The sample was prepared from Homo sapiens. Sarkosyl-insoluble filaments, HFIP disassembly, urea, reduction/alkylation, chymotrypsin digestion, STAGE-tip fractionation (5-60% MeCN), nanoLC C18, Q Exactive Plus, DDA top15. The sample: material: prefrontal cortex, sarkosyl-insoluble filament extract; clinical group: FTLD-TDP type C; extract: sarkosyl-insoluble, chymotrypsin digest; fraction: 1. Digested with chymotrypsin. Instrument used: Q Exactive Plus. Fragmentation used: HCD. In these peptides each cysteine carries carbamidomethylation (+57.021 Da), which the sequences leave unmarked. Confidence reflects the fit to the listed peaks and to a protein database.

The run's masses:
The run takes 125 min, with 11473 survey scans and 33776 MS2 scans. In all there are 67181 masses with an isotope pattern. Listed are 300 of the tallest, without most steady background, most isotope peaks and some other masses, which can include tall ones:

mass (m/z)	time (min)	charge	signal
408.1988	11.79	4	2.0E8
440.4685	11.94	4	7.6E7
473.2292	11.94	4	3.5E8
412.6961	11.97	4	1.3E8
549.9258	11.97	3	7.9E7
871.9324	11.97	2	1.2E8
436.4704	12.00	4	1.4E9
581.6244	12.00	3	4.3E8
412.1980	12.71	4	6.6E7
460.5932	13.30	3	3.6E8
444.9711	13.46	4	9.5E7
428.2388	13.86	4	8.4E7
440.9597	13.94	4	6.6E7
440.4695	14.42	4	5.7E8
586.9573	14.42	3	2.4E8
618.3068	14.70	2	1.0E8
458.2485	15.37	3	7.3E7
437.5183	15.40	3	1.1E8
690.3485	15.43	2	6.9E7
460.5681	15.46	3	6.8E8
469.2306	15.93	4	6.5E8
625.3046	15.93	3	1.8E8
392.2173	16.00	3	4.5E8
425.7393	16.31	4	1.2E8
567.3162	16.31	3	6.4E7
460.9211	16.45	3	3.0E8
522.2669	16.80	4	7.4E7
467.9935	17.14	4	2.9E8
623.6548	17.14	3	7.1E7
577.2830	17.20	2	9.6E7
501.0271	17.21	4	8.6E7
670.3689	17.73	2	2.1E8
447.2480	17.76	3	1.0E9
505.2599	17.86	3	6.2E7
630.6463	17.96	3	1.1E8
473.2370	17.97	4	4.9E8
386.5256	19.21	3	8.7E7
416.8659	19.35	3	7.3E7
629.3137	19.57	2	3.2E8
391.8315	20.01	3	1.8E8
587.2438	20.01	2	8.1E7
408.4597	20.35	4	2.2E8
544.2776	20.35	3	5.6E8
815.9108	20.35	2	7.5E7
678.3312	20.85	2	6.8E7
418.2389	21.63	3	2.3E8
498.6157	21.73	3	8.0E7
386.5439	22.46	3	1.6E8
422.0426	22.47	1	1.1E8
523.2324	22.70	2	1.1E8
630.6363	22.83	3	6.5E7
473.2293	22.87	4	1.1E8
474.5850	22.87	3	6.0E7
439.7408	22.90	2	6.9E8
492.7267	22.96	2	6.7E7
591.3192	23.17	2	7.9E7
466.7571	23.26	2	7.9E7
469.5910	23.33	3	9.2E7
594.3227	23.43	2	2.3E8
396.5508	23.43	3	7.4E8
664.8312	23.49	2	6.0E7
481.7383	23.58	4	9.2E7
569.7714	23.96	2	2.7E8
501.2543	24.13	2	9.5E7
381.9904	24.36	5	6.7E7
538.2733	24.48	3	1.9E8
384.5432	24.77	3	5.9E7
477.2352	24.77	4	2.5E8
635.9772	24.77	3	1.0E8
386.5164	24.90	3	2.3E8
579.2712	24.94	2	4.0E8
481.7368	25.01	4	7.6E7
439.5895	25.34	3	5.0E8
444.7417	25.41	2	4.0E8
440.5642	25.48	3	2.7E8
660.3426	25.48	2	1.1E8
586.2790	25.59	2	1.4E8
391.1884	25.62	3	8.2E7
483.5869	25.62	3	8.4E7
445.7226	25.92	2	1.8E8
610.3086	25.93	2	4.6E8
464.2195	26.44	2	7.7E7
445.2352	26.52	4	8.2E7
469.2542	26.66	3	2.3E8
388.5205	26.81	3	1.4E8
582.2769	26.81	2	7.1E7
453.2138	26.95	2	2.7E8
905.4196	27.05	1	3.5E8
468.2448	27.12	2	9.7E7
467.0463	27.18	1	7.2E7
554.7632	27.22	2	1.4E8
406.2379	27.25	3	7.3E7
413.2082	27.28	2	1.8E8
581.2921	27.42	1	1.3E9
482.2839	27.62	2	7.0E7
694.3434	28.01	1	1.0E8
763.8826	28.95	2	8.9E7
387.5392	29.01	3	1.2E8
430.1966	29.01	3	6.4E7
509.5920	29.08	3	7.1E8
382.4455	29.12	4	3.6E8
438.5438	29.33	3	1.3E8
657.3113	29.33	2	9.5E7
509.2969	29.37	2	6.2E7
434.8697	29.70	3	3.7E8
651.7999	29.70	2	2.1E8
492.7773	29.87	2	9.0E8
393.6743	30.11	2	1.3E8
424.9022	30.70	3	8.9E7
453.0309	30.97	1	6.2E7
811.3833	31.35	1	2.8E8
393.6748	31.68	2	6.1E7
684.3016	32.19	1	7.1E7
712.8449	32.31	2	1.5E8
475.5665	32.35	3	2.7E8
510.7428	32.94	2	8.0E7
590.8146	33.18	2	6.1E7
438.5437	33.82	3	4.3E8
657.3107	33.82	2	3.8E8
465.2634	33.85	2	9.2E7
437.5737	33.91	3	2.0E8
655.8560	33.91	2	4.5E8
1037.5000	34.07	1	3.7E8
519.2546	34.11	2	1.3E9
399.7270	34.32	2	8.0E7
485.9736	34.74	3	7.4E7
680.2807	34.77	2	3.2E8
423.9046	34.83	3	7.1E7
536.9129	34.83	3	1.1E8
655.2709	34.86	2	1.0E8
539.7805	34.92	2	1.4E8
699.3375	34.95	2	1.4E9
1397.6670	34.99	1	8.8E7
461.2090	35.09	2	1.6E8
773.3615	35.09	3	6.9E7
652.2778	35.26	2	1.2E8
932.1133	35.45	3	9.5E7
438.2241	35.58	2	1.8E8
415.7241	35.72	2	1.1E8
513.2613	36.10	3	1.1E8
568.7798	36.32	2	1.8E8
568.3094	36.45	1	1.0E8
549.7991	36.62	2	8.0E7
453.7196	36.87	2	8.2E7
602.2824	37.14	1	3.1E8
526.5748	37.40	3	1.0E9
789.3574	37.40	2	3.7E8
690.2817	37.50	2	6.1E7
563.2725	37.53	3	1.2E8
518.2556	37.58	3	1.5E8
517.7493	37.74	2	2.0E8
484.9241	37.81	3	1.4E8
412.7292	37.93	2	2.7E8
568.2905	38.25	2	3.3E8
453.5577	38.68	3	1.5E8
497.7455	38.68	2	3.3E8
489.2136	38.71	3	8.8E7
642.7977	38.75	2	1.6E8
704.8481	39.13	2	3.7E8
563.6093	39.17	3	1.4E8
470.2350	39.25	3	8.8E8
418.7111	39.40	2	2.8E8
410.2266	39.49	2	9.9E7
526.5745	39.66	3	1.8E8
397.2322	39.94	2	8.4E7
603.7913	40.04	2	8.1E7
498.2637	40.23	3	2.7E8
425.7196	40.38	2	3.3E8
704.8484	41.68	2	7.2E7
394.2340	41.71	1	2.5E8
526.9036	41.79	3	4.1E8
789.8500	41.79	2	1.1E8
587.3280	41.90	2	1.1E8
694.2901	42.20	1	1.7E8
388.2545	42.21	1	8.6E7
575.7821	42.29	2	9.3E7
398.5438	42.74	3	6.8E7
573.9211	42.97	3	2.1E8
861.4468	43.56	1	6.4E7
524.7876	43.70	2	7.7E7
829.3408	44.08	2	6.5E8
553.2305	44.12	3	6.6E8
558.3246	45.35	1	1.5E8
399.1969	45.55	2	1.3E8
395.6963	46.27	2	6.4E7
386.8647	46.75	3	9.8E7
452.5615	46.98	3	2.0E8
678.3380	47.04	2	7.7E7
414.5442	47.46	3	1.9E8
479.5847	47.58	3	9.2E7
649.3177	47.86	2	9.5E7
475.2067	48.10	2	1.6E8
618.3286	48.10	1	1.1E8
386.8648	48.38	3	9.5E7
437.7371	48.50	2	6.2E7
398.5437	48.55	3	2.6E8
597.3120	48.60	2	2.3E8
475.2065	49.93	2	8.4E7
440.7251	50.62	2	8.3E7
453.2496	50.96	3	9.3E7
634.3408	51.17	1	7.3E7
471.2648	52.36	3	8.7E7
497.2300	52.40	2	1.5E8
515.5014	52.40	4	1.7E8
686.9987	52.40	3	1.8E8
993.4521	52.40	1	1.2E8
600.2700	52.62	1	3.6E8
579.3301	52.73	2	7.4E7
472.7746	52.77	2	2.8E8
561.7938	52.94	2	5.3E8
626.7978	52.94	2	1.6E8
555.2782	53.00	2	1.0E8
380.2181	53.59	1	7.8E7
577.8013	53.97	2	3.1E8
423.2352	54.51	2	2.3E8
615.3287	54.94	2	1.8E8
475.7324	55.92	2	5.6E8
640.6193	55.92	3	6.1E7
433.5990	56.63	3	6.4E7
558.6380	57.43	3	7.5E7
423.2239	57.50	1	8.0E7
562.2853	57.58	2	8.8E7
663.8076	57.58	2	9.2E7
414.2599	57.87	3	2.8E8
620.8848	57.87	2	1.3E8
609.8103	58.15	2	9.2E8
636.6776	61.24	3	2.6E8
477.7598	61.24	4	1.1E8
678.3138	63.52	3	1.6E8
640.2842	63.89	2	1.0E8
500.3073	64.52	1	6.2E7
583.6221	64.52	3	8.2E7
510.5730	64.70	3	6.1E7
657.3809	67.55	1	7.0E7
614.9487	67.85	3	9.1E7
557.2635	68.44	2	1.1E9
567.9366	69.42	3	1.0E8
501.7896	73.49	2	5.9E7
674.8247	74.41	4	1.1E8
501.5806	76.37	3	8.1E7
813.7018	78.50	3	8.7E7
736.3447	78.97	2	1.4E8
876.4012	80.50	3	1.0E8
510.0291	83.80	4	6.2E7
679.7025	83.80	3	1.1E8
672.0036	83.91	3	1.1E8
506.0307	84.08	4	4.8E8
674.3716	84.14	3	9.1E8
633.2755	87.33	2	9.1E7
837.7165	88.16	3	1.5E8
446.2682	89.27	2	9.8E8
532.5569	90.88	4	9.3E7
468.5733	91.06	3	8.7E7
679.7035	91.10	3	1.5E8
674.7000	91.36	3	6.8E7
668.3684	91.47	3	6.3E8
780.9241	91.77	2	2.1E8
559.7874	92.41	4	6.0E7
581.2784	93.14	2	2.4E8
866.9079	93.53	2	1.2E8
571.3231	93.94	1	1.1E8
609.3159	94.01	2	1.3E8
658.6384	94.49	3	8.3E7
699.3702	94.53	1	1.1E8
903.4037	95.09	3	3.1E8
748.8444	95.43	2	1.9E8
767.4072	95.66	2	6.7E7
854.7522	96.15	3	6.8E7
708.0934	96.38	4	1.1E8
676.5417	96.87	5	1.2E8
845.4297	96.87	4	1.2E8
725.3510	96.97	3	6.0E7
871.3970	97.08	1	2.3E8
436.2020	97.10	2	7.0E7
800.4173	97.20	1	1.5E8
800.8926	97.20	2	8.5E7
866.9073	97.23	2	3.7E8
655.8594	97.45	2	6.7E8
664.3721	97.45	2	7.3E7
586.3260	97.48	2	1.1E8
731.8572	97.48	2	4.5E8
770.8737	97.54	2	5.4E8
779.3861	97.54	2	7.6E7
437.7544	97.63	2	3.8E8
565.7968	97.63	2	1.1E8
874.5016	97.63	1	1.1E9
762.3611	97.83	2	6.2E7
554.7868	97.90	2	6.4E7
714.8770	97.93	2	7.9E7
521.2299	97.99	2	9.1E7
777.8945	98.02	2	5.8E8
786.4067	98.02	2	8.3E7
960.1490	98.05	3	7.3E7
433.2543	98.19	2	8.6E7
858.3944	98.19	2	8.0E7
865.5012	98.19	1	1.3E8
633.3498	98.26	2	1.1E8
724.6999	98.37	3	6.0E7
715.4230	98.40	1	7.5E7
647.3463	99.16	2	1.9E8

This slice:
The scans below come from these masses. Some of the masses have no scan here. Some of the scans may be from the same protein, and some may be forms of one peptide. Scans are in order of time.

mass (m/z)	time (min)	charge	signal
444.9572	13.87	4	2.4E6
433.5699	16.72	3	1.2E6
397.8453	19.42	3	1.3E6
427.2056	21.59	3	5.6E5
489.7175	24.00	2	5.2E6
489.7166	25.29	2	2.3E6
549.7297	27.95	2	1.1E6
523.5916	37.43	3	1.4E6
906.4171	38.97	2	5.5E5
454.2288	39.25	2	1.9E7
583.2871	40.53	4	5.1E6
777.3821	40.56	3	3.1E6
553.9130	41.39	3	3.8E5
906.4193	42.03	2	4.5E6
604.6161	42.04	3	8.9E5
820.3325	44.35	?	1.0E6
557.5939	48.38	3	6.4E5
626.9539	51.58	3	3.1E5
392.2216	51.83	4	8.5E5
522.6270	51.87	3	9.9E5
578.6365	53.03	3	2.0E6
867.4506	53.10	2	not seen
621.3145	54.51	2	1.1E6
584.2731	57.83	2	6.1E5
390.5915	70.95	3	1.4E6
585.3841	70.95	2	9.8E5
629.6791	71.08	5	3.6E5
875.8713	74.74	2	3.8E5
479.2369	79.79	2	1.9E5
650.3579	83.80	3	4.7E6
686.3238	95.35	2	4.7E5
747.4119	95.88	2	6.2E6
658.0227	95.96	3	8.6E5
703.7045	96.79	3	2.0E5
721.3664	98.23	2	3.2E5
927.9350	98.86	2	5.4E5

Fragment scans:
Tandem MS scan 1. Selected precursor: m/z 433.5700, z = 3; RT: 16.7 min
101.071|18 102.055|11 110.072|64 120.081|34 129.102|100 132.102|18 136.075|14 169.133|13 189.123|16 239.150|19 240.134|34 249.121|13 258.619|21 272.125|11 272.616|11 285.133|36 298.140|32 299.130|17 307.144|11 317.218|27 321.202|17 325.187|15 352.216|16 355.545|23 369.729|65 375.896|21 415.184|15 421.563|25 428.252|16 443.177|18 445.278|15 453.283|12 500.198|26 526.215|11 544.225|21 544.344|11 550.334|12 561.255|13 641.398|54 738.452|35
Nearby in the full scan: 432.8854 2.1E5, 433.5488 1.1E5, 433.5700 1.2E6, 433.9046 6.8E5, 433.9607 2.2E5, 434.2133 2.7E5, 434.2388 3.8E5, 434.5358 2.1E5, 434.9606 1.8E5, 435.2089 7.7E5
Leading candidate: QGHHTPPVQKGL (0.99)
Protein: Cytochrome c oxidase subunit 3 (MT-CO3, P00414)
Annotation: y1 at 132.102, y2 at 189.123, y3 at 317.218, y4 at 445.278, y5 at 544.344, y6 at 641.398, y6^2+ at 321.202, y7 at 738.452, y7^2+ at 369.729, b5 at 561.255, y4-NH3 at 428.252, b4-NH3 at 443.177, b5-NH3 at 544.225, b5-H2O^2+ at 272.125, b5-NH3^2+ at 272.616, a1 at 101.071, internal-PVQ at 325.187, internal-PVQK at 453.283, internal-PPVQK at 550.334, imm H at 110.072

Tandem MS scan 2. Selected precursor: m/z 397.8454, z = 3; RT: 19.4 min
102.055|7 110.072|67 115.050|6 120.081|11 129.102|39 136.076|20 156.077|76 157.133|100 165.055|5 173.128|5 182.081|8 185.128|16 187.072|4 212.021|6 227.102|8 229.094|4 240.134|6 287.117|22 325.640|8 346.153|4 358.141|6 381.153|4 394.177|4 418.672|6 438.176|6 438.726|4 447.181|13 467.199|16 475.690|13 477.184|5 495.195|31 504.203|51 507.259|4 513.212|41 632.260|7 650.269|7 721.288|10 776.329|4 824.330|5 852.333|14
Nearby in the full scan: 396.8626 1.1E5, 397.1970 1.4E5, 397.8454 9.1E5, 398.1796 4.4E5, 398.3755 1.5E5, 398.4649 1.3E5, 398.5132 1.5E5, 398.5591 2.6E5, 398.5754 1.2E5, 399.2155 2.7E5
Leading candidate: ALGGGGEHPEMH (0.99)
Protein: Probable E3 ubiquitin-protein ligase DTX3 (DTX3, Q8N9I9)
Annotation: y1 at 156.077, y2 at 287.117, y4 at 513.212, y5 at 650.269, y5^2+ at 325.640, y7^2+ at 418.672, y8^2+ at 447.181, y9^2+ at 475.690, y10^2+ at 504.203, b2 at 185.128, y5-H2O at 632.260, y6-H2O^2+ at 381.153, y8-H2O^2+ at 438.176, a2 at 157.133, internal-GG at 115.050, internal-GE at 187.072, internal-PE at 227.102, internal-GGGG at 229.094, internal-PEM at 358.141, imm E at 102.055, imm H at 110.072

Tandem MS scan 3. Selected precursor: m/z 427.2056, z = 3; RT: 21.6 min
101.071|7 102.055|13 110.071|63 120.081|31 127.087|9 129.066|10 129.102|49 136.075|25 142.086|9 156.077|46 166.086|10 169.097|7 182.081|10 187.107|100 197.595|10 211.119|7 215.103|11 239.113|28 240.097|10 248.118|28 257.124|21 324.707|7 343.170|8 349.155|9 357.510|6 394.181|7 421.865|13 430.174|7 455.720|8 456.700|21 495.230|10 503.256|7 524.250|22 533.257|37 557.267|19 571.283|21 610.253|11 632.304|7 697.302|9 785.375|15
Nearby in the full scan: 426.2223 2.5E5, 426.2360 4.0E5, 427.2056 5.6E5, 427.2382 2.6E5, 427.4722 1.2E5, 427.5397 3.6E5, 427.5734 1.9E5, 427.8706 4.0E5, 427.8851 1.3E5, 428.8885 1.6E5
Leading candidate: DVARDIDTHTH (0.99)
Protein: ATP-dependent RNA helicase DDX42 (DDX42, Q86XP3)
Annotation: y1 at 156.077, y2 at 257.124, y2^2+ at 129.066, y3 at 394.181, y3^2+ at 197.595, y4 at 495.230, y4^2+ at 248.118, y5 at 610.253, y9^2+ at 533.257, b2 at 215.103, b5 at 557.267, b7 at 785.375, y2-H2O at 239.113, y9-H2O^2+ at 524.250, a2 at 187.107, internal-ARD at 343.170, imm H at 110.071

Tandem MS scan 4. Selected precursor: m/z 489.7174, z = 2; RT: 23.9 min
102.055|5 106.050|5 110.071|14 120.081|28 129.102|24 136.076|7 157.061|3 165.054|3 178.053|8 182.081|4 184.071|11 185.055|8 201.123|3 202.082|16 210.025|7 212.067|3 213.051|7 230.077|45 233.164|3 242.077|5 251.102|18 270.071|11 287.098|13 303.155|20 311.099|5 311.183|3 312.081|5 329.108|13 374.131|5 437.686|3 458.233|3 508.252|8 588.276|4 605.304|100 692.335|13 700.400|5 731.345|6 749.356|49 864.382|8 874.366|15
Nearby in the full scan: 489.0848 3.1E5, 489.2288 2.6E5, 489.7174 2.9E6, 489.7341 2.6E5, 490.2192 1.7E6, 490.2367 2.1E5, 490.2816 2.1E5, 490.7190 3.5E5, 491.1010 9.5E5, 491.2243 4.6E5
Leading candidate: NDGSPGREF (0.99)
Protein: Choline transporter-like protein 1 (SLC44A1, Q8WWI5)
Annotation: y4 at 508.252, y5 at 605.304, y5^2+ at 303.155, y6 at 692.335, y7 at 749.356, y8 at 864.382, b2 at 230.077, b3 at 287.098, b4 at 374.131, y5-NH3 at 588.276, y7-H2O at 731.345, b2-H2O at 212.067, b2-NH3 at 213.051, b3-NH3 at 270.071, a2 at 202.082, internal-PGR at 311.183, imm E at 102.055, imm F at 120.081

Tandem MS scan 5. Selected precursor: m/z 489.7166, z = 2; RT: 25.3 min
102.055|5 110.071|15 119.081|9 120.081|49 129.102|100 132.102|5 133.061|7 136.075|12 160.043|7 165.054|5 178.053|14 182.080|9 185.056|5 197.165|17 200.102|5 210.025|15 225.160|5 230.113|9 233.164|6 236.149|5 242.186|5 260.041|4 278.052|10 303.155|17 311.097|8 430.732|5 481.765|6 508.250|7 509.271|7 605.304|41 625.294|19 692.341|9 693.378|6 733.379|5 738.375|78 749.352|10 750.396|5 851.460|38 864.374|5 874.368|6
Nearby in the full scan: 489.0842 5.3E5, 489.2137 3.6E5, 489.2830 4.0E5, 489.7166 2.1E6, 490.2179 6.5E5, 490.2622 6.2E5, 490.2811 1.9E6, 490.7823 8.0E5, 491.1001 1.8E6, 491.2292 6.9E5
Same precursor as scan 4. Recurring here: that scan's y4, y5, y5^2+, y6, y7 and y8.
Leading candidate: NDGSPGREF (0.99)
Protein: Choline transporter-like protein 1 (SLC44A1, Q8WWI5)
Annotation: y4 at 508.250, y5 at 605.304, y5^2+ at 303.155, y6 at 692.341, y7 at 749.352, y8 at 864.374, imm E at 102.055, imm F at 120.081

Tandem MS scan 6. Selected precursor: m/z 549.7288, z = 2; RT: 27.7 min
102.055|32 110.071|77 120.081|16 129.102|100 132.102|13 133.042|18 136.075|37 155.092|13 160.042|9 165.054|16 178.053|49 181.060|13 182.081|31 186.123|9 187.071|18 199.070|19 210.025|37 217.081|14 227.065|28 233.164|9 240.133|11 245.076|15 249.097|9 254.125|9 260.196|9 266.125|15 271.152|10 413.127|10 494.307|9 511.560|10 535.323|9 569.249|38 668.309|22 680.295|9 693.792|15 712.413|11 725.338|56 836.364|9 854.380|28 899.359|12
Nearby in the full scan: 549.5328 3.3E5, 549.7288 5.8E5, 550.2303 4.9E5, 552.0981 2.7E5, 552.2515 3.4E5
Leading candidate: EDEGVRACY (0.99)
Protein: Guanine nucleotide-binding protein G(s) subunit alpha isoforms short (GNAS, P63092)
Annotation: y1 at 182.081, y4 at 569.249, y6 at 725.338, y7 at 854.380, b2 at 245.076, y7-H2O at 836.364, b2-H2O at 227.065, b4-H2O at 413.127, b8-H2O at 899.359, a1 at 102.055, a2 at 217.081, imm C(cam) at 133.042, imm Y at 136.075

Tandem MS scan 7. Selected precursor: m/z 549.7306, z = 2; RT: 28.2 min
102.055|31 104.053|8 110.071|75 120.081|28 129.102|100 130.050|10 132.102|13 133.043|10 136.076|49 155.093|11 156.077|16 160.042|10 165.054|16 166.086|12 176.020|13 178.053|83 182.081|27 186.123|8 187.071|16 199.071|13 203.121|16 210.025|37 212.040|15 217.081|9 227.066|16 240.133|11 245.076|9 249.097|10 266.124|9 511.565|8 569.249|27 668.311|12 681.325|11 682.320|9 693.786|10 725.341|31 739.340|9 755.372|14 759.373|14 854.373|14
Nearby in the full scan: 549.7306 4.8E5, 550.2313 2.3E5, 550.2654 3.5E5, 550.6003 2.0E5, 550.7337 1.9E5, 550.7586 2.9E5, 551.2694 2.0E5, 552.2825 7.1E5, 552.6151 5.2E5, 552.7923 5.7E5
Same precursor as scan 6. The peaks in common include that scan's b2, y1, y4, y6 and y7.
Leading candidate: EDEGVRACY (0.99)
Protein: Guanine nucleotide-binding protein G(s) subunit alpha isoforms short (GNAS, P63092)
Annotation: y1 at 182.081, y4 at 569.249, y5 at 668.311, y6 at 725.341, y7 at 854.373, b2 at 245.076, b2-H2O at 227.066, b7-H2O at 739.340, a1 at 102.055, a2 at 217.081, imm C(cam) at 133.043, imm Y at 136.076

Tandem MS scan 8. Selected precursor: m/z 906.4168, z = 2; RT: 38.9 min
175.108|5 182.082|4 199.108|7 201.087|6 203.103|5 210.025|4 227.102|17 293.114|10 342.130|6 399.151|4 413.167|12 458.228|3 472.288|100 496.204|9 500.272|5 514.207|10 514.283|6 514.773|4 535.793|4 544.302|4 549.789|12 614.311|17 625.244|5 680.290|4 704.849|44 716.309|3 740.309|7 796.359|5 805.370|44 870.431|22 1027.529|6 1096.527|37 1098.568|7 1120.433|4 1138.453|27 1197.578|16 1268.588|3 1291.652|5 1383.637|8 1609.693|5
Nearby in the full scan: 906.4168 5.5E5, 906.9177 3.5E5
Leading candidate: TTPEDATPEPGEDPRVT (0.90)
Protein: Guanine nucleotide-binding protein G(s) subunit alpha isoforms short (GNAS, P63092)
Annotation: y4 at 472.288, y8 at 870.431, y10 at 1096.527, y11 at 1197.578, y13 at 1383.637, y15^2+ at 805.370, b2 at 203.103, b7 at 716.309, y15-H2O^2+ at 796.359, a2 at 175.108, internal-TP at 199.108, internal-PE at 227.102, internal-PED at 342.130, internal-PGED at 399.151, internal-PEDA at 413.167, internal-PGEDP at 496.204, internal-PEPGED at 625.244

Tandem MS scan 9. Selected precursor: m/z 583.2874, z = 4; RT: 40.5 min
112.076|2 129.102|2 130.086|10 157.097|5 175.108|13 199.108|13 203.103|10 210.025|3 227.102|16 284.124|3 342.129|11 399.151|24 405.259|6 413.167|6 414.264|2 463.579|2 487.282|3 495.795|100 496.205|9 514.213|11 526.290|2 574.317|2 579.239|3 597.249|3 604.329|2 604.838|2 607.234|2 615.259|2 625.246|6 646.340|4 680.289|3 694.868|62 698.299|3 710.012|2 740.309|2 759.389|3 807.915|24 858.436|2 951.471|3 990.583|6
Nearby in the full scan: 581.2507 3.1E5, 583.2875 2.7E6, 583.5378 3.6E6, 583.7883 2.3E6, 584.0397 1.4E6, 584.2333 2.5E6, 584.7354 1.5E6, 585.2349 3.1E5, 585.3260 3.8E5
Leading candidate: TTPEDATPEPGEDPRVTRAKY (0.90)
Protein: Guanine nucleotide-binding protein G(s) subunit alpha isoforms short (GNAS, P63092)
Annotation: y8 at 990.583, y8^2+ at 495.795, y11^2+ at 646.340, y12^2+ at 694.868, y12^3+ at 463.579, y13^2+ at 759.389, y14^2+ at 807.915, y15^2+ at 858.436, y17^2+ at 951.471, y19^3+ at 710.012, b2 at 203.103, b6 at 615.259, y8-NH3^2+ at 487.282, b6-H2O at 597.249, b7-H2O at 698.299, a2 at 175.108, internal-TP at 199.108, internal-PE at 227.102, internal-EPG at 284.124, internal-PED at 342.129, internal-PGED at 399.151, internal-PEDA at 413.167, internal-PGEDP at 496.205, internal-PEDAT at 514.213, internal-PEPGED at 625.246

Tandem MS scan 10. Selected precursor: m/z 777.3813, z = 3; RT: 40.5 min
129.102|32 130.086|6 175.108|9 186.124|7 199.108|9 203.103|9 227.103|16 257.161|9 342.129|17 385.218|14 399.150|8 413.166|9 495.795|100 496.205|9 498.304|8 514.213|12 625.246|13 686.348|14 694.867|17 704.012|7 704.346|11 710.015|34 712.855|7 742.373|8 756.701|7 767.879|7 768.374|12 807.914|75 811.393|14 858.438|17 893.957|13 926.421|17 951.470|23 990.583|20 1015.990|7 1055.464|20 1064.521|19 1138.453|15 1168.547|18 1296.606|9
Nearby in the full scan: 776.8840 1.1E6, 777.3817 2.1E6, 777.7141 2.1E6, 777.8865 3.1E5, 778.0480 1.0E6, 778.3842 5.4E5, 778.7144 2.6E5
The same neutral mass as scan 9, at another charge and at about the same time. Recurring here: scan 9's b2, y8, y8^2+, y12^2+, y14^2+, y15^2+, y17^2+ and y19^3+.
Leading candidate: TTPEDATPEPGEDPRVTRAKY (0.90)
Protein: Guanine nucleotide-binding protein G(s) subunit alpha isoforms short (GNAS, P63092)
Annotation: y8 at 990.583, y8^2+ at 495.795, y12^2+ at 694.867, y14^2+ at 807.914, y15^2+ at 858.438, y16^2+ at 893.957, y17^2+ at 951.470, y18^2+ at 1015.990, y19^2+ at 1064.521, y19^3+ at 710.015, b2 at 203.103, y12-NH3^2+ at 686.348, a2 at 175.108, internal-TP at 199.108, internal-PE at 227.103, internal-PED at 342.129, internal-PGED at 399.150, internal-PEDA at 413.166, internal-PGEDP at 496.205, internal-PEDAT at 514.213, internal-PEPGED at 625.246
Looks chimeric with: AGKQLEDGRTLSDY, 2+, precursor 776.88. Ions: b3 at 257.161, b4 at 385.218, b5 at 498.304, b7 at 742.373, y7 at 811.393, y8 at 926.421, y9 at 1055.464, y10 at 1168.547, y11 at 1296.606

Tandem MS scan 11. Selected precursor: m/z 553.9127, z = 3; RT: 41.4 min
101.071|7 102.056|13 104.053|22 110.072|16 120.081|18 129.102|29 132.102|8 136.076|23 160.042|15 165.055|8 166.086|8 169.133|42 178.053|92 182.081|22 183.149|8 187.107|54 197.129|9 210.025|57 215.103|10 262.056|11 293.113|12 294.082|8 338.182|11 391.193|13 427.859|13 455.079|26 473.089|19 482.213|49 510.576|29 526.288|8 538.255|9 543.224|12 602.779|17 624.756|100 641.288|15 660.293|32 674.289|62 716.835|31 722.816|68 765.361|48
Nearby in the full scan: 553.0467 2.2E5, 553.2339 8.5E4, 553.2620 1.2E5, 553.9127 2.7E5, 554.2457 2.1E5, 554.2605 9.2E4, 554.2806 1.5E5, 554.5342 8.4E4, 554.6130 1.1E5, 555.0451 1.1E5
Leading candidate: DVPVGSRGDCYDRY isolated at M+1 (0.90)
Protein: NADH dehydrogenase [ubiquinone] iron-sulfur protein 2, mitochondrial (NDUFS2, O75306)
Annotation: y1 at 182.081, y2 at 338.182, y10^2+ at 624.756, y11^2+ at 674.289, y12^2+ at 722.816, y12^3+ at 482.213, b2 at 215.103, a2 at 187.107, imm Y at 136.076

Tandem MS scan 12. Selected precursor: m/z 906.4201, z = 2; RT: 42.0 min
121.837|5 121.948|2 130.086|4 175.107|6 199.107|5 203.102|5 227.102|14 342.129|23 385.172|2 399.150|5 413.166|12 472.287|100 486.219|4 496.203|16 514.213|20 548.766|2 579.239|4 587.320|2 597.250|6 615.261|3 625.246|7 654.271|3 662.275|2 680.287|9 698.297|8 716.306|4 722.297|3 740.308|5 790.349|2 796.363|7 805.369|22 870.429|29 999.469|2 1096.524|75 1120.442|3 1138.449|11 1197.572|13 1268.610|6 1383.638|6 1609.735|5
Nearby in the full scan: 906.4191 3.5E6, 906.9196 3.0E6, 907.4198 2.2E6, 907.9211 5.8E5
Same precursor as scan 8, but 3 min later. Shared peaks include that scan's b2, b7, y4, y8, y10, y11, y13 and y15^2+.
Leading candidate: TTPEDATPEPGEDPRVT (0.99)
Protein: Guanine nucleotide-binding protein G(s) subunit alpha isoforms short (GNAS, P63092)
Annotation: y4 at 472.287, y8 at 870.429, y9 at 999.469, y10 at 1096.524, y10^2+ at 548.766, y11 at 1197.572, y12 at 1268.610, y13 at 1383.638, y15 at 1609.735, y15^2+ at 805.369, b2 at 203.102, b6 at 615.261, b7 at 716.306, y15-H2O^2+ at 796.363, b6-H2O at 597.250, b7-H2O at 698.297, a2 at 175.107, internal-TP at 199.107, internal-PE at 227.102, internal-PED at 342.129, internal-DATP at 385.172, internal-PGED at 399.150, internal-PEDA at 413.166, internal-PGEDP at 496.203, internal-PEDAT at 514.213, internal-PEPGED at 625.246

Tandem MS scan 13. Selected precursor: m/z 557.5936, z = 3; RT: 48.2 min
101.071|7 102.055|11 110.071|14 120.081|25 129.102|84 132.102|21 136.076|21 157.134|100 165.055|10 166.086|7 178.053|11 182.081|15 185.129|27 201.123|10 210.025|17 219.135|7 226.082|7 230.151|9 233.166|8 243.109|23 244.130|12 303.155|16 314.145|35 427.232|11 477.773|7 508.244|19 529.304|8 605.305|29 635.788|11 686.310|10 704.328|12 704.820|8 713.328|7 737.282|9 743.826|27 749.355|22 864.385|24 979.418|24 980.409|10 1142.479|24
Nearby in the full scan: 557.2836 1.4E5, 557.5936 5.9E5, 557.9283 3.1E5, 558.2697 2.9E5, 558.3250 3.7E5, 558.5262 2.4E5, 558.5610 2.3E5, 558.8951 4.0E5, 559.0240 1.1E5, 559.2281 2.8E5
Compared with scan 4, the neutral mass is about 692.34 Da heavier. The peaks in common include that scan's y5, y5^2+, y7 and y8.
Leading candidate: AIDTKYN(+0.98)DGSPGREF (0.99)
Protein: Choline transporter-like protein 1 (SLC44A1, Q8WWI5)
Annotation: y1 at 166.086, y5 at 605.305, y5^2+ at 303.155, y7 at 749.355, y8 at 864.385, y10 at 1142.479, y11^2+ at 635.788, y12^2+ at 686.310, y13^2+ at 743.826, b2 at 185.129, b5 at 529.304, a2 at 157.134, internal-TK at 230.151, internal-DTKY at 508.244, imm E at 102.055, imm F at 120.081, imm Y at 136.076

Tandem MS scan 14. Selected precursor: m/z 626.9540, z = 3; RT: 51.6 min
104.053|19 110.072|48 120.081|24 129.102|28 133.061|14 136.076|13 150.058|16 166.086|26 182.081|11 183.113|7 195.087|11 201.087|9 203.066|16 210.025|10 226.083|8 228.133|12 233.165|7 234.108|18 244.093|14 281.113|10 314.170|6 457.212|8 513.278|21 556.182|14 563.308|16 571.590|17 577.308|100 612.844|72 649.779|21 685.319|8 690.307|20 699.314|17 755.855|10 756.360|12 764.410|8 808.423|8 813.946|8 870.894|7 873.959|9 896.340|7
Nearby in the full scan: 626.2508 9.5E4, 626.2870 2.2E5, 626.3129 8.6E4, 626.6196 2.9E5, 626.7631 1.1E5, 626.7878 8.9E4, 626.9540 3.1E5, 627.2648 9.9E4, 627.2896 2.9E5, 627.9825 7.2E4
Leading candidate: HGDMDQSERNKVISDF isolated at M+1 (0.99)
Protein: ATP-dependent RNA helicase DDX42 (DDX42, Q86XP3)
Annotation: y1 at 166.086, y2 at 281.113, y15^2+ at 870.894, b2 at 195.087, b5 at 556.182, b11^2+ at 649.779, b12^2+ at 699.314, b13^2+ at 755.855, b12-H2O^2+ at 690.307, imm M at 104.053, imm H at 110.072, imm F at 120.081, b13^2+ iso1 at 756.360

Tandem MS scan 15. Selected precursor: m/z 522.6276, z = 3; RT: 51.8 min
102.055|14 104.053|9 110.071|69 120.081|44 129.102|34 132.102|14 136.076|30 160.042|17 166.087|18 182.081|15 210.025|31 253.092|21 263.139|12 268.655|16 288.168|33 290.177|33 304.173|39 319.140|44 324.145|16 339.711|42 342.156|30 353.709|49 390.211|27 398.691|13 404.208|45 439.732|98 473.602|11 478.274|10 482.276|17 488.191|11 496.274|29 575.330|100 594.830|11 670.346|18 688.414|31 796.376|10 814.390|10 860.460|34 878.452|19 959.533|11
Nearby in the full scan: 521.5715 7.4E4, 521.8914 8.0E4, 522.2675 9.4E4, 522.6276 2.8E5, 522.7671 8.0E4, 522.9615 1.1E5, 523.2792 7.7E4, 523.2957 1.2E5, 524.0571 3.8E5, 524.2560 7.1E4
Leading candidate: GRKGHAVGDIPGVRF (0.99)
Protein: Small ribosomal subunit protein uS12 (RPS23, P62266)
Annotation: y1 at 166.087, y4 at 478.274, y5 at 575.330, y5^2+ at 288.168, y6 at 688.414, y8 at 860.460, y9 at 959.533, b5^2+ at 268.655, b6^2+ at 304.173, b7^2+ at 353.709, b9 at 878.452, b9^2+ at 439.732, b10^2+ at 496.274, imm H at 110.071, imm F at 120.081

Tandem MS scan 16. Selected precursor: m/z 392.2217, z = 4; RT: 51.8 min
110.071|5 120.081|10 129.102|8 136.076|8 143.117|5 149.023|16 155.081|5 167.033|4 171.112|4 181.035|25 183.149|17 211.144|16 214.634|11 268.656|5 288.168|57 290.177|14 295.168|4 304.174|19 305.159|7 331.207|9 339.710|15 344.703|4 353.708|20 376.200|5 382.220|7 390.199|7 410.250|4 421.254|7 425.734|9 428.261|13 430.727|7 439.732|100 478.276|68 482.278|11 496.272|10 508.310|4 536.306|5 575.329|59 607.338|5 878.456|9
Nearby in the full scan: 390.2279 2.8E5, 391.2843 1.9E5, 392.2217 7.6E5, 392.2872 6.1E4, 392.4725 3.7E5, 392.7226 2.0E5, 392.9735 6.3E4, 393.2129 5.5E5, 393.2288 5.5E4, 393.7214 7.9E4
The same neutral mass as scan 15, in a different charge state and at about the same time. Recurring here: that scan's b6^2+, b7^2+, b9, b9^2+, b10^2+, y4, y5 and y5^2+.
Leading candidate: GRKGHAVGDIPGVRF (0.99)
Protein: Small ribosomal subunit protein uS12 (RPS23, P62266)
Annotation: y3 at 421.254, y4 at 478.276, y5 at 575.329, y5^2+ at 288.168, b5 at 536.306, b5^2+ at 268.656, b6 at 607.338, b6^2+ at 304.174, b7^2+ at 353.708, b8^2+ at 382.220, b9 at 878.456, b9^2+ at 439.732, b10^2+ at 496.272, y2-NH3 at 305.159, b6-H2O^2+ at 295.168, b7-H2O^2+ at 344.703, a5 at 508.310, internal-AV-CO at 143.117, internal-PG at 155.081, internal-AV at 171.112, internal-IP-CO at 183.149, internal-IP at 211.144, internal-PGVR at 410.250, imm H at 110.071, imm F at 120.081

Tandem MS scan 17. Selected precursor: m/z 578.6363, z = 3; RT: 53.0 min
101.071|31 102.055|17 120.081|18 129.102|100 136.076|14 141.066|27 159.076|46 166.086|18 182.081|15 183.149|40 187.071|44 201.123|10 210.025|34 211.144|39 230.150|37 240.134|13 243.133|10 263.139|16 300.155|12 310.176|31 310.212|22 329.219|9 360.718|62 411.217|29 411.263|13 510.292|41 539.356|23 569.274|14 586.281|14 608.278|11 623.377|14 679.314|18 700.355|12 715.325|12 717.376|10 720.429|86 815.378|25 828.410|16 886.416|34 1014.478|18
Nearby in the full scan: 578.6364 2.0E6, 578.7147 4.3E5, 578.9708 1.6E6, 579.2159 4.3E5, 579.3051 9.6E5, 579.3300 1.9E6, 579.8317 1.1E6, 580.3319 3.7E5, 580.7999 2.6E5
Leading candidate: GELEKEEAQPIVTKY (0.99)
Protein: Heterogeneous nuclear ribonucleoprotein U-like protein 2 (HNRNPUL2, Q1KMD3)
Annotation: y1 at 182.081, y2 at 310.176, y4 at 510.292, y5 at 623.377, y6 at 720.429, y6^2+ at 360.718, b2 at 187.071, b3 at 300.155, b7 at 815.378, b8 at 886.416, b9 at 1014.478, a2 at 159.076, internal-PI-CO at 183.149, internal-VT at 201.123, internal-PI at 211.144, internal-TK at 230.150, internal-EL at 243.133, internal-PIV at 310.212, internal-VTK at 329.219, internal-PIVT at 411.263, internal-PIVTK at 539.356, imm Q at 101.071, imm E at 102.055, imm Y at 136.076

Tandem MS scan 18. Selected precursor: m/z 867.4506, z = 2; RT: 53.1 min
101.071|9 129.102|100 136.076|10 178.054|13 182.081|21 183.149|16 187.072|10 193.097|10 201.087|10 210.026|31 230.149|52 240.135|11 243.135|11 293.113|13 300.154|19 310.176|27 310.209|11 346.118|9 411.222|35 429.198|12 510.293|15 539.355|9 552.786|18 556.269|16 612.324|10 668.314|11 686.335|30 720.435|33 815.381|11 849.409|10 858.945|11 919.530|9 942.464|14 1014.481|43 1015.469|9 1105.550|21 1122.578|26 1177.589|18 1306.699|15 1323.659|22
The same neutral mass as scan 17, in a different charge state and at about the same time. The peaks in common include scan 17's b2, b3, b7, b9, y1, y2, y4 and y6.
Leading candidate: GELEKEEAQPIVTKY (0.99)
Protein: Heterogeneous nuclear ribonucleoprotein U-like protein 2 (HNRNPUL2, Q1KMD3)
Annotation: y1 at 182.081, y2 at 310.176, y3 at 411.222, y4 at 510.293, y6 at 720.435, y8 at 919.530, y10 at 1177.589, b2 at 187.072, b3 at 300.154, b4 at 429.198, b6 at 686.335, b7 at 815.381, b9 at 1014.481, b10^2+ at 556.269, b12 at 1323.659, b6-H2O at 668.314, parent-NH3^2+ at 858.945, internal-EA at 201.087, internal-TK at 230.149, internal-EL at 243.135, internal-PIVTK at 539.355, imm Q at 101.071, imm Y at 136.076

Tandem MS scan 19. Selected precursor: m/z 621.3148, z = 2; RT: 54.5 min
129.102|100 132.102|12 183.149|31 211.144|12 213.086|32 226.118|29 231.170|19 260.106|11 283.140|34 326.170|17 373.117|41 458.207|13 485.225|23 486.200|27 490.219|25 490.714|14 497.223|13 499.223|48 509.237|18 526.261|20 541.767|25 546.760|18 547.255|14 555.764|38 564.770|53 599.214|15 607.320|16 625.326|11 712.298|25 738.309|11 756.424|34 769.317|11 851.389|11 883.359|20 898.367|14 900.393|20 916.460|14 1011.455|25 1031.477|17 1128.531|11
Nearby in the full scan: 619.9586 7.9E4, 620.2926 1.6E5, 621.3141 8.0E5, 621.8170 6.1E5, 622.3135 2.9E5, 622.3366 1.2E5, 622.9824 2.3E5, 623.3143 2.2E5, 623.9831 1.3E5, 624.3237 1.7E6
Leading candidate: LPDCPEGNKVL (0.99)
Protein: Probable E3 ubiquitin-protein ligase DTX3 (DTX3, Q8N9I9)
Annotation: y1 at 132.102, y2 at 231.170, y7 at 756.424, y8 at 916.460, y9 at 1031.477, y10 at 1128.531, y10^2+ at 564.770, b2 at 211.144, b3 at 326.170, b4 at 486.200, b6 at 712.298, b7 at 769.317, b8 at 883.359, b9 at 1011.455, b10^2+ at 555.764, b9-H2O^2+ at 497.223, b10-H2O^2+ at 546.760, b10-NH3^2+ at 547.255, a2 at 183.149, a4 at 458.207, internal-PD at 213.086, internal-PDC at 373.117, internal-PEGNK at 526.261, internal-PDCPE at 599.214, internal-PEGNKV at 625.326

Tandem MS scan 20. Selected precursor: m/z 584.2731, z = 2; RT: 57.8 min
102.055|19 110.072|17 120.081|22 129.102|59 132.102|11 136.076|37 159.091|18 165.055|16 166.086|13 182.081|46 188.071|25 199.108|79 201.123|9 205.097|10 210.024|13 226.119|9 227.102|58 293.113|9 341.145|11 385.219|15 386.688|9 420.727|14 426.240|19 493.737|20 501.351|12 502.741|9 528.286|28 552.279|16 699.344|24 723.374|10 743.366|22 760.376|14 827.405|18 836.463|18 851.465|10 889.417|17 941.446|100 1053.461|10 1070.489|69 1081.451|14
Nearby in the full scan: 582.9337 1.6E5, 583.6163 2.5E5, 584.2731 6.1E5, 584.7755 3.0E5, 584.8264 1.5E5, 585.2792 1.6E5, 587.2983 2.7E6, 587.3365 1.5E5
Leading candidate: PENQFRVDY (0.99)
Protein: Guanine nucleotide-binding protein G(s) subunit alpha isoforms short (GNAS, P63092)
Annotation: y1 at 182.081, y4 at 552.279, y5 at 699.344, y6 at 827.405, y7 at 941.446, y8 at 1070.489, b2 at 227.102, b3 at 341.145, b6^2+ at 386.688, b8^2+ at 493.737, y8-NH3 at 1053.461, a2 at 199.108, imm E at 102.055, imm F at 120.081, imm Y at 136.076

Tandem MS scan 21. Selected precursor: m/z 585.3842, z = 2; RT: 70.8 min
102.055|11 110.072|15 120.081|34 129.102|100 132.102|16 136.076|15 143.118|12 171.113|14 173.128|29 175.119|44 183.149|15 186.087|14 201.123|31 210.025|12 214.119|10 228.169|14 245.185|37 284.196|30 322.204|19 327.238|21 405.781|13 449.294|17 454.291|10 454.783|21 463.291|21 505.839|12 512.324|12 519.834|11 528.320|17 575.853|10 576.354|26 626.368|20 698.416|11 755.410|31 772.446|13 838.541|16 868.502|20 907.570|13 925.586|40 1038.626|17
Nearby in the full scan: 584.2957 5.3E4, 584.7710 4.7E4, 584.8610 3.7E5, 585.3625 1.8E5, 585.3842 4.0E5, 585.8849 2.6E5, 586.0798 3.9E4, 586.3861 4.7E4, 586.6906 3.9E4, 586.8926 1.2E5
Leading candidate: KVVKVANVSLL (0.99)
Protein: Small ribosomal subunit protein uS12 (RPS23, P62266)
Annotation: y1 at 132.102, y2 at 245.185, b2 at 228.169, b3 at 327.238, b8 at 838.541, b9 at 925.586, b9^2+ at 463.291, b10^2+ at 519.834, y7-NH3 at 698.416, y10-H2O^2+ at 512.324, b9-H2O at 907.570, b9-H2O^2+ at 454.291, b9-NH3^2+ at 454.783

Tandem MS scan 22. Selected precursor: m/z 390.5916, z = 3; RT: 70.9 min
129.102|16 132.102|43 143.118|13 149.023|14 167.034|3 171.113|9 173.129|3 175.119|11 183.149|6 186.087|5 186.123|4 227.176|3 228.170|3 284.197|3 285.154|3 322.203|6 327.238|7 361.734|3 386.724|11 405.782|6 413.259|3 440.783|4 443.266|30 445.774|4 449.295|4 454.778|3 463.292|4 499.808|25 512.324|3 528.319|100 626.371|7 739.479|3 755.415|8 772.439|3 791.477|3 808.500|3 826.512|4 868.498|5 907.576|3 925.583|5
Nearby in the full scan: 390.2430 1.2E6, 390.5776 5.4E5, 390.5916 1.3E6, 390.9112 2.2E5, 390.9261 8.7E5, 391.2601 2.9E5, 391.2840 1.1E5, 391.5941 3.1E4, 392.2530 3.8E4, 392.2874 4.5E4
The same neutral mass as scan 21, at another charge and at about the same time. Recurring here: scan 21's b2, b3, b9, b9^2+ and y1.
Leading candidate: KVVKVANVSLL (0.98)
Protein: Small ribosomal subunit protein uS12 (RPS23, P62266)
Annotation: y1 at 132.102, b2 at 228.170, b3 at 327.238, b7 at 739.479, b9 at 925.583, b9^2+ at 463.292, y2-H2O at 227.176, y8-NH3 at 826.512, y8-H2O^2+ at 413.259, y10-H2O^2+ at 512.324, b7-NH3^2+ at 361.734, b9-H2O at 907.576, b9-NH3^2+ at 454.778, internal-VAN at 285.154

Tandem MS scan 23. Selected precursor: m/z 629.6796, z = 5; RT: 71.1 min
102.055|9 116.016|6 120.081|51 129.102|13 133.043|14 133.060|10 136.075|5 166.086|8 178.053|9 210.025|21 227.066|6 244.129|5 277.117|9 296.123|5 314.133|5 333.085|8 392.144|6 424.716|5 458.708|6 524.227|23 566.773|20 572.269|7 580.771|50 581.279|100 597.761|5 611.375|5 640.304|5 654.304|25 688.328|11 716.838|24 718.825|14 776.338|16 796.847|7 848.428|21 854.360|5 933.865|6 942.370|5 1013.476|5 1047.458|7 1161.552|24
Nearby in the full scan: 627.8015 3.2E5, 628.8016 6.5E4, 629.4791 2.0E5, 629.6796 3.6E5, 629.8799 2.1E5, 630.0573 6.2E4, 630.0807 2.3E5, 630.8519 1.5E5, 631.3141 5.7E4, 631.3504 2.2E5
Leading candidate: no reliable match

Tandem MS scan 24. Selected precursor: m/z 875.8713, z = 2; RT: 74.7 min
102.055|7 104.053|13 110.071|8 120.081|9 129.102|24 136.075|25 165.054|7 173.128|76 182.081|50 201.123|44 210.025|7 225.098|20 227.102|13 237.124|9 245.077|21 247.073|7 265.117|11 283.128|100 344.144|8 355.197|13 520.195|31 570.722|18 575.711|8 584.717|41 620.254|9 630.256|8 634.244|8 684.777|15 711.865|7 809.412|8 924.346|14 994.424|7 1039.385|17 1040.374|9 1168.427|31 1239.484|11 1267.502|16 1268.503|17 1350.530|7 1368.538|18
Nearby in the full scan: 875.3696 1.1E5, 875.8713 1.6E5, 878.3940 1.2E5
Leading candidate: SLPEKCDYMDEVTY isolated at M+1 (0.90)
Protein: Heterogeneous nuclear ribonucleoprotein U-like protein 2 (HNRNPUL2, Q1KMD3)
Annotation: y1 at 182.081, y2 at 283.128, b2 at 201.123, b10^2+ at 620.254, b11 at 1368.538, b11^2+ at 684.777, y2-H2O at 265.117, b11-H2O at 1350.530, a2 at 173.128, internal-PE at 227.102, internal-DE at 245.077, internal-MD at 247.073, internal-DEV at 344.144, internal-PEK at 355.197, internal-PEKCD at 630.256, imm E at 102.055, imm M at 104.053, imm Y at 136.075

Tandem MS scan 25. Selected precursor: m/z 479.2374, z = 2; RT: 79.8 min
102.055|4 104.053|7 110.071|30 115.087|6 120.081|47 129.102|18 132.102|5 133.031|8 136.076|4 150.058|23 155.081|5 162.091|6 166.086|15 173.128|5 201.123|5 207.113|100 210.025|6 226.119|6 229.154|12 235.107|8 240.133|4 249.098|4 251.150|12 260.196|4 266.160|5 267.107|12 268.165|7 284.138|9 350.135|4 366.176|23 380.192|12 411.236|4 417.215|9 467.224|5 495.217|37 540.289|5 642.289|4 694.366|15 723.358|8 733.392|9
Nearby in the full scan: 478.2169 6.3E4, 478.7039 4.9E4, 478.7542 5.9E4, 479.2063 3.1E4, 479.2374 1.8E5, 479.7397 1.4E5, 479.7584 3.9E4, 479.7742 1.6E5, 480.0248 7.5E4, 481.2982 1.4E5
Leading candidate: SFDLHEPL (0.85)
Protein: Endosomal/lysosomal proton channel TMEM175 (TMEM175, Q9BSA9)
Annotation: y1 at 132.102, y2 at 229.154, y6 at 723.358, b2 at 235.107, b3 at 350.135, a2 at 207.113, internal-HE-H2O at 249.098, internal-LH at 251.150, internal-HE at 267.107, internal-DLH at 366.176, internal-LHE at 380.192, internal-DLHE at 495.217, imm E at 102.055, imm H at 110.071, imm F at 120.081

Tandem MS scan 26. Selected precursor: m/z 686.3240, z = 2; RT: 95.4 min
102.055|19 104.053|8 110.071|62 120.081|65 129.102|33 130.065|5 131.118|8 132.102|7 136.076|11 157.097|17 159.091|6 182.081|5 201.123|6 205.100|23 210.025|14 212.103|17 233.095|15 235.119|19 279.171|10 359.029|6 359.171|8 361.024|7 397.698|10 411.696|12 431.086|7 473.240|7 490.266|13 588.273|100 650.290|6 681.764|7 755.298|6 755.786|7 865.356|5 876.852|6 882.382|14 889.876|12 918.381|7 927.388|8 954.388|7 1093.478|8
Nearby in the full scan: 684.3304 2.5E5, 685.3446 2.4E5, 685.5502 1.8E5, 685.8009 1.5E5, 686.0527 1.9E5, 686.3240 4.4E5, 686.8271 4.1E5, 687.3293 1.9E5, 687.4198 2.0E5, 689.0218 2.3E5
Leading candidate: TMMKENFPNFL (0.90)
Protein: Protein S100-A7A (S100A7A, Q86SG5) (or a close relative)
Annotation: y1 at 132.102, y2 at 279.171, y4 at 490.266, b2 at 233.095, b7 at 882.382, b9 at 1093.478, y4-NH3 at 473.240, b7-NH3 at 865.356, a2 at 205.100, internal-NFP at 359.171, imm E at 102.055, imm M at 104.053, imm F at 120.081

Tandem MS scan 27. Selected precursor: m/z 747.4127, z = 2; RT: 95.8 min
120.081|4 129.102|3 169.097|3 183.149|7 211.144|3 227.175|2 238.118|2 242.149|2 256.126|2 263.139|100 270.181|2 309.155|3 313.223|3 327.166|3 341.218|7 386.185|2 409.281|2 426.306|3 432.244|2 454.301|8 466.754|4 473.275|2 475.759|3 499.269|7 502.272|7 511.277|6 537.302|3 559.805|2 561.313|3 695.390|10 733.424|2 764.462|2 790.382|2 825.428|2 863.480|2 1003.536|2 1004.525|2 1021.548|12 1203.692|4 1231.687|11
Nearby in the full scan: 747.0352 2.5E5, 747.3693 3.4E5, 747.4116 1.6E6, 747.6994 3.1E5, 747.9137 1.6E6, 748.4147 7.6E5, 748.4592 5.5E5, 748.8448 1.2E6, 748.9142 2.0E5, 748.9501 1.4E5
Leading candidate: CPKLPVPASAPIPF (0.99)
Protein: Choline transporter-like protein 1 (SLC44A1, Q8WWI5)
Annotation: y2 at 263.139, y4 at 473.275, b3 at 386.185, b4 at 499.269, b6 at 695.390, b8 at 863.480, b8^2+ at 432.244, b9^2+ at 475.759, b10 at 1021.548, b10^2+ at 511.277, b11^2+ at 559.805, b12 at 1231.687, b9-H2O^2+ at 466.754, b10-H2O at 1003.536, b10-NH3 at 1004.525, b10-H2O^2+ at 502.272, a12 at 1203.692, internal-PA at 169.097, internal-LP-CO at 183.149, internal-LP at 211.144, internal-PAS-H2O at 238.118, internal-PAS at 256.126, internal-PASA at 327.166, internal-PASAPI at 537.302, imm F at 120.081

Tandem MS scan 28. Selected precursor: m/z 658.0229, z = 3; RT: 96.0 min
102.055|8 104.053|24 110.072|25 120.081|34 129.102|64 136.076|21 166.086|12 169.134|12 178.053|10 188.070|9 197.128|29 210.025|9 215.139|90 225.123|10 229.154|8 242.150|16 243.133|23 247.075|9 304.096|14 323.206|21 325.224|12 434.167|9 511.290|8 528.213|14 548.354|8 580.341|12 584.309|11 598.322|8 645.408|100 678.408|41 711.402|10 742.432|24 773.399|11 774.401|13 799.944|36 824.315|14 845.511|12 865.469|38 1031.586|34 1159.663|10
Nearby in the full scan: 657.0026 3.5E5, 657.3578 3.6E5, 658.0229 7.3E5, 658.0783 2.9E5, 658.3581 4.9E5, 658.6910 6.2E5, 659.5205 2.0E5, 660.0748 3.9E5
Leading candidate: EIMDGAPVKGESIPIRLF (0.99)
Protein: Vacuolar protein sorting-associated protein 26A (VPS26A, O75436)
Annotation: y1 at 166.086, y4 at 548.354, y5 at 645.408, y5^2+ at 323.206, y7 at 845.511, y9 at 1031.586, y10 at 1159.663, y10^2+ at 580.341, y12^2+ at 678.408, y14^2+ at 742.432, y15^2+ at 799.944, y16^2+ at 865.469, b2 at 243.133, b2-H2O at 225.123, b5-H2O at 528.213, a1 at 102.055, a2 at 215.139, internal-PV-CO at 169.134, internal-PV at 197.128, internal-MD at 247.075, internal-MDG at 304.096, internal-PVK at 325.224, imm M at 104.053, imm F at 120.081

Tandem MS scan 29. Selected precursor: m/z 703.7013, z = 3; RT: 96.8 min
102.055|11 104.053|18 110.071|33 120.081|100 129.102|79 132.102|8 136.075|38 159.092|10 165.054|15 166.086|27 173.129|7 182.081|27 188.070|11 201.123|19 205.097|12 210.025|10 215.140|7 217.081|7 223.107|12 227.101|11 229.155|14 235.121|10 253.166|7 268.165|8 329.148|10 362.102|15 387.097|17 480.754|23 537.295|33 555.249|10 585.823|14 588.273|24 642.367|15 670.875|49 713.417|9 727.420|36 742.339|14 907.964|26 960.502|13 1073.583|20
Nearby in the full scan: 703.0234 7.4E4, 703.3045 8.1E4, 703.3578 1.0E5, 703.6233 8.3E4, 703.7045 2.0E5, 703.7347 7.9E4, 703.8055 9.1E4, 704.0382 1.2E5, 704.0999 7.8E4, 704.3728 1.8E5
Leading candidate: IRPGGVHQDLPLGLMDDIY (0.90)
Protein: NADH dehydrogenase [ubiquinone] iron-sulfur protein 2, mitochondrial (NDUFS2, O75306)
Annotation: y1 at 182.081, b9 at 960.502, b9^2+ at 480.754, b10 at 1073.583, b10^2+ at 537.295, b11^2+ at 585.823, b12^2+ at 642.367, b13^2+ at 670.875, b14^2+ at 727.420, b17^2+ at 907.964, b2-NH3 at 253.166, internal-PLG at 268.165, internal-MDD at 362.102, imm M at 104.053, imm H at 110.071, imm Y at 136.075

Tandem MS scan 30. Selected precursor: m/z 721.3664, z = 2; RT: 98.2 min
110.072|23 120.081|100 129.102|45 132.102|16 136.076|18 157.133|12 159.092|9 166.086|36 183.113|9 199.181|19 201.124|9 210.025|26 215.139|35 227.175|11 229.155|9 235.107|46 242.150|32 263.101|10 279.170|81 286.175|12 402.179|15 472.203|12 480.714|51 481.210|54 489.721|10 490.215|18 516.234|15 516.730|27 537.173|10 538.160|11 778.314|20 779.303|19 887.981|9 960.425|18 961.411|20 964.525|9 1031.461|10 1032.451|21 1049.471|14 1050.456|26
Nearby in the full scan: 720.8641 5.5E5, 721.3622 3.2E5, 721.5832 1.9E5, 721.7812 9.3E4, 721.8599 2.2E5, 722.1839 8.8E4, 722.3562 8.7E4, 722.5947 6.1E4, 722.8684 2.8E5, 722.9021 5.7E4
Leading candidate: IQCFNDVTAIIF isolated at M+1 (0.99)
Protein: Guanine nucleotide-binding protein G(s) subunit alpha isoforms short (GNAS, P63092)
Annotation: y1 at 166.086, y2 at 279.170, b2 at 242.150, b3 at 402.179, b6 at 778.314, b9 at 1049.471, b8-H2O at 960.425, b8-NH3 at 961.411, b9-H2O at 1031.461, b9-NH3 at 1032.451, internal-TAI at 286.175, internal-CFND at 537.173, imm F at 120.081

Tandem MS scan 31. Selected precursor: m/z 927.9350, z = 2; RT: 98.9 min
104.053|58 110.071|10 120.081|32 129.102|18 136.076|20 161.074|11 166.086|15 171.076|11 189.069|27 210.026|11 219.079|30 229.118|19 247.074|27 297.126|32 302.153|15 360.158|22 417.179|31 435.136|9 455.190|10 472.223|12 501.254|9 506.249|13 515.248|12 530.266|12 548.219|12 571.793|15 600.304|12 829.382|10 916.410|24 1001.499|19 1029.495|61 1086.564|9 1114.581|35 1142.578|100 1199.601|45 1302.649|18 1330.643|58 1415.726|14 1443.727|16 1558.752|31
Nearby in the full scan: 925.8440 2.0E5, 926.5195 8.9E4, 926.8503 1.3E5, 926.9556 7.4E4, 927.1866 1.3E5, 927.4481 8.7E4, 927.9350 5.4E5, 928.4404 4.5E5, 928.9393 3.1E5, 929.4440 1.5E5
Leading candidate: (+42.01)-SNTQAERSIIGMIDMF (0.99)
Protein: Protein S100-A7A (S100A7A, Q86SG5) (or a close relative)
Annotation: y1 at 166.086, y2 at 297.126, b7 at 829.382, b8 at 916.410, b9 at 1029.495, b9^2+ at 515.248, b10 at 1142.578, b10^2+ at 571.793, b11 at 1199.601, b11^2+ at 600.304, b12 at 1330.643, b13 at 1443.727, b14 at 1558.752, b4-H2O at 455.190, b9-H2O^2+ at 506.249, a9 at 1001.499, a10 at 1114.581, a12 at 1302.649, a13 at 1415.726, internal-GM-CO at 161.074, internal-GM at 189.069, internal-DM-CO at 219.079, internal-ID at 229.118, internal-DM at 247.074, internal-IGM at 302.153, internal-MID at 360.158, internal-GMID at 417.179, imm M at 104.053, imm F at 120.081

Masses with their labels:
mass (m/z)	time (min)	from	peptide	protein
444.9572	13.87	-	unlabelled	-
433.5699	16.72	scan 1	QGHHTPPVQKGL	MT-CO3
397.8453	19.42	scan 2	ALGGGGEHPEMH	DTX3
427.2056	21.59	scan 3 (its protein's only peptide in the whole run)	DVARDIDTHTH	DDX42 (rests on one peptide)
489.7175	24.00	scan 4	NDGSPGREF	SLC44A1
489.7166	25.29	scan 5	NDGSPGREF	SLC44A1
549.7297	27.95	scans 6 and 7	EDEGVRACY	GNAS
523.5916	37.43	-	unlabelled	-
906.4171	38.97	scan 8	TTPEDATPEPGEDPRVT	GNAS
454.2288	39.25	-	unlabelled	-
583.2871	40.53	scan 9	TTPEDATPEPGEDPRVTRAKY	GNAS
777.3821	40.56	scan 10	TTPEDATPEPGEDPRVTRAKY	GNAS
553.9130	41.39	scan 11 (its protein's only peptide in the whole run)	DVPVGSRGDCYDRY isolated at M+1	NDUFS2 (rests on one peptide)
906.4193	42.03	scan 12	TTPEDATPEPGEDPRVT	GNAS
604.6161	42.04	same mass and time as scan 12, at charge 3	TTPEDATPEPGEDPRVT	GNAS
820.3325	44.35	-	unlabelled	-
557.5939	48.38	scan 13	AIDTKYN(+0.98)DGSPGREF	SLC44A1
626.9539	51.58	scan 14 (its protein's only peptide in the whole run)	HGDMDQSERNKVISDF isolated at M+1	DDX42 (rests on one peptide)
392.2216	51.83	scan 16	GRKGHAVGDIPGVRF	RPS23
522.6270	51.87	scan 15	GRKGHAVGDIPGVRF	RPS23
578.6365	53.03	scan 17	GELEKEEAQPIVTKY	HNRNPUL2
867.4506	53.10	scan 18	GELEKEEAQPIVTKY	HNRNPUL2
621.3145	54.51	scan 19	LPDCPEGNKVL	DTX3
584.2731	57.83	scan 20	PENQFRVDY	GNAS
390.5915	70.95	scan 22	KVVKVANVSLL	RPS23
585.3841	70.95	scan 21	KVVKVANVSLL	RPS23
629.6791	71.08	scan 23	unlabelled	-
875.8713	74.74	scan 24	SLPEKCDYMDEVTY isolated at M+1	HNRNPUL2
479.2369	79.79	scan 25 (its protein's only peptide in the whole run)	SFDLHEPL	TMEM175 (rests on one peptide)
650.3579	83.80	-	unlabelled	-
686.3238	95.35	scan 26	TMMKENFPNFL	S100A7A (or a close relative)
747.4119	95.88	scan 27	CPKLPVPASAPIPF	SLC44A1
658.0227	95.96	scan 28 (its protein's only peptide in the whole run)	EIMDGAPVKGESIPIRLF	VPS26A (rests on one peptide)
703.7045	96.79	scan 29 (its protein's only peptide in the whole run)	IRPGGVHQDLPLGLMDDIY	NDUFS2 (rests on one peptide)
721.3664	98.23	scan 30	IQCFNDVTAIIF isolated at M+1	GNAS
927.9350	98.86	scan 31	(+42.01)-SNTQAERSIIGMIDMF	S100A7A (or a close relative)

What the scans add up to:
- Scans 2 and 19: 2 peptides of Probable E3 ubiquitin-protein ligase DTX3 (DTX3, Q8N9I9). These scans cover residues 107-118 and 269-279 of its 347 residues.
- Scans 3 and 14: 2 peptides of ATP-dependent RNA helicase DDX42 (DDX42, Q86XP3). These scans cover residues 529-544 and 574-584 of its 938 residues.
- Scans 4, 5, 13 and 27: 3 peptides of Choline transporter-like protein 1 (SLC44A1, Q8WWI5). These scans cover residues 159-172 and 602-616 of its 657 residues.
- Scans 6, 7, 8, 9, 10, 12, 20 and 30: 5 peptides of Guanine nucleotide-binding protein G(s) subunit alpha isoforms short (GNAS, P63092). These scans cover residues 122-130, 155-163, 235-246 and 319-339 of its 394 residues.
- Scans 11 and 29: 2 peptides of NADH dehydrogenase [ubiquinone] iron-sulfur protein 2, mitochondrial (NDUFS2, O75306). These scans cover residues 227-245 and 317-330 of its 463 residues.
- Scans 15, 16, 21 and 22: 2 peptides of Small ribosomal subunit protein uS12 (RPS23, P62266). These scans cover residues 106-131 of its 143 residues.
- Scans 17, 18 and 24: 2 peptides of Heterogeneous nuclear ribonucleoprotein U-like protein 2 (HNRNPUL2, Q1KMD3). These scans cover residues 597-625 of its 747 residues.
- Scans 26 and 31: 2 peptides of Protein S100-A7A (S100A7A, Q86SG5). These scans cover residues 2-17 and 34-44 of its 101 residues. Each could also come from a close relative.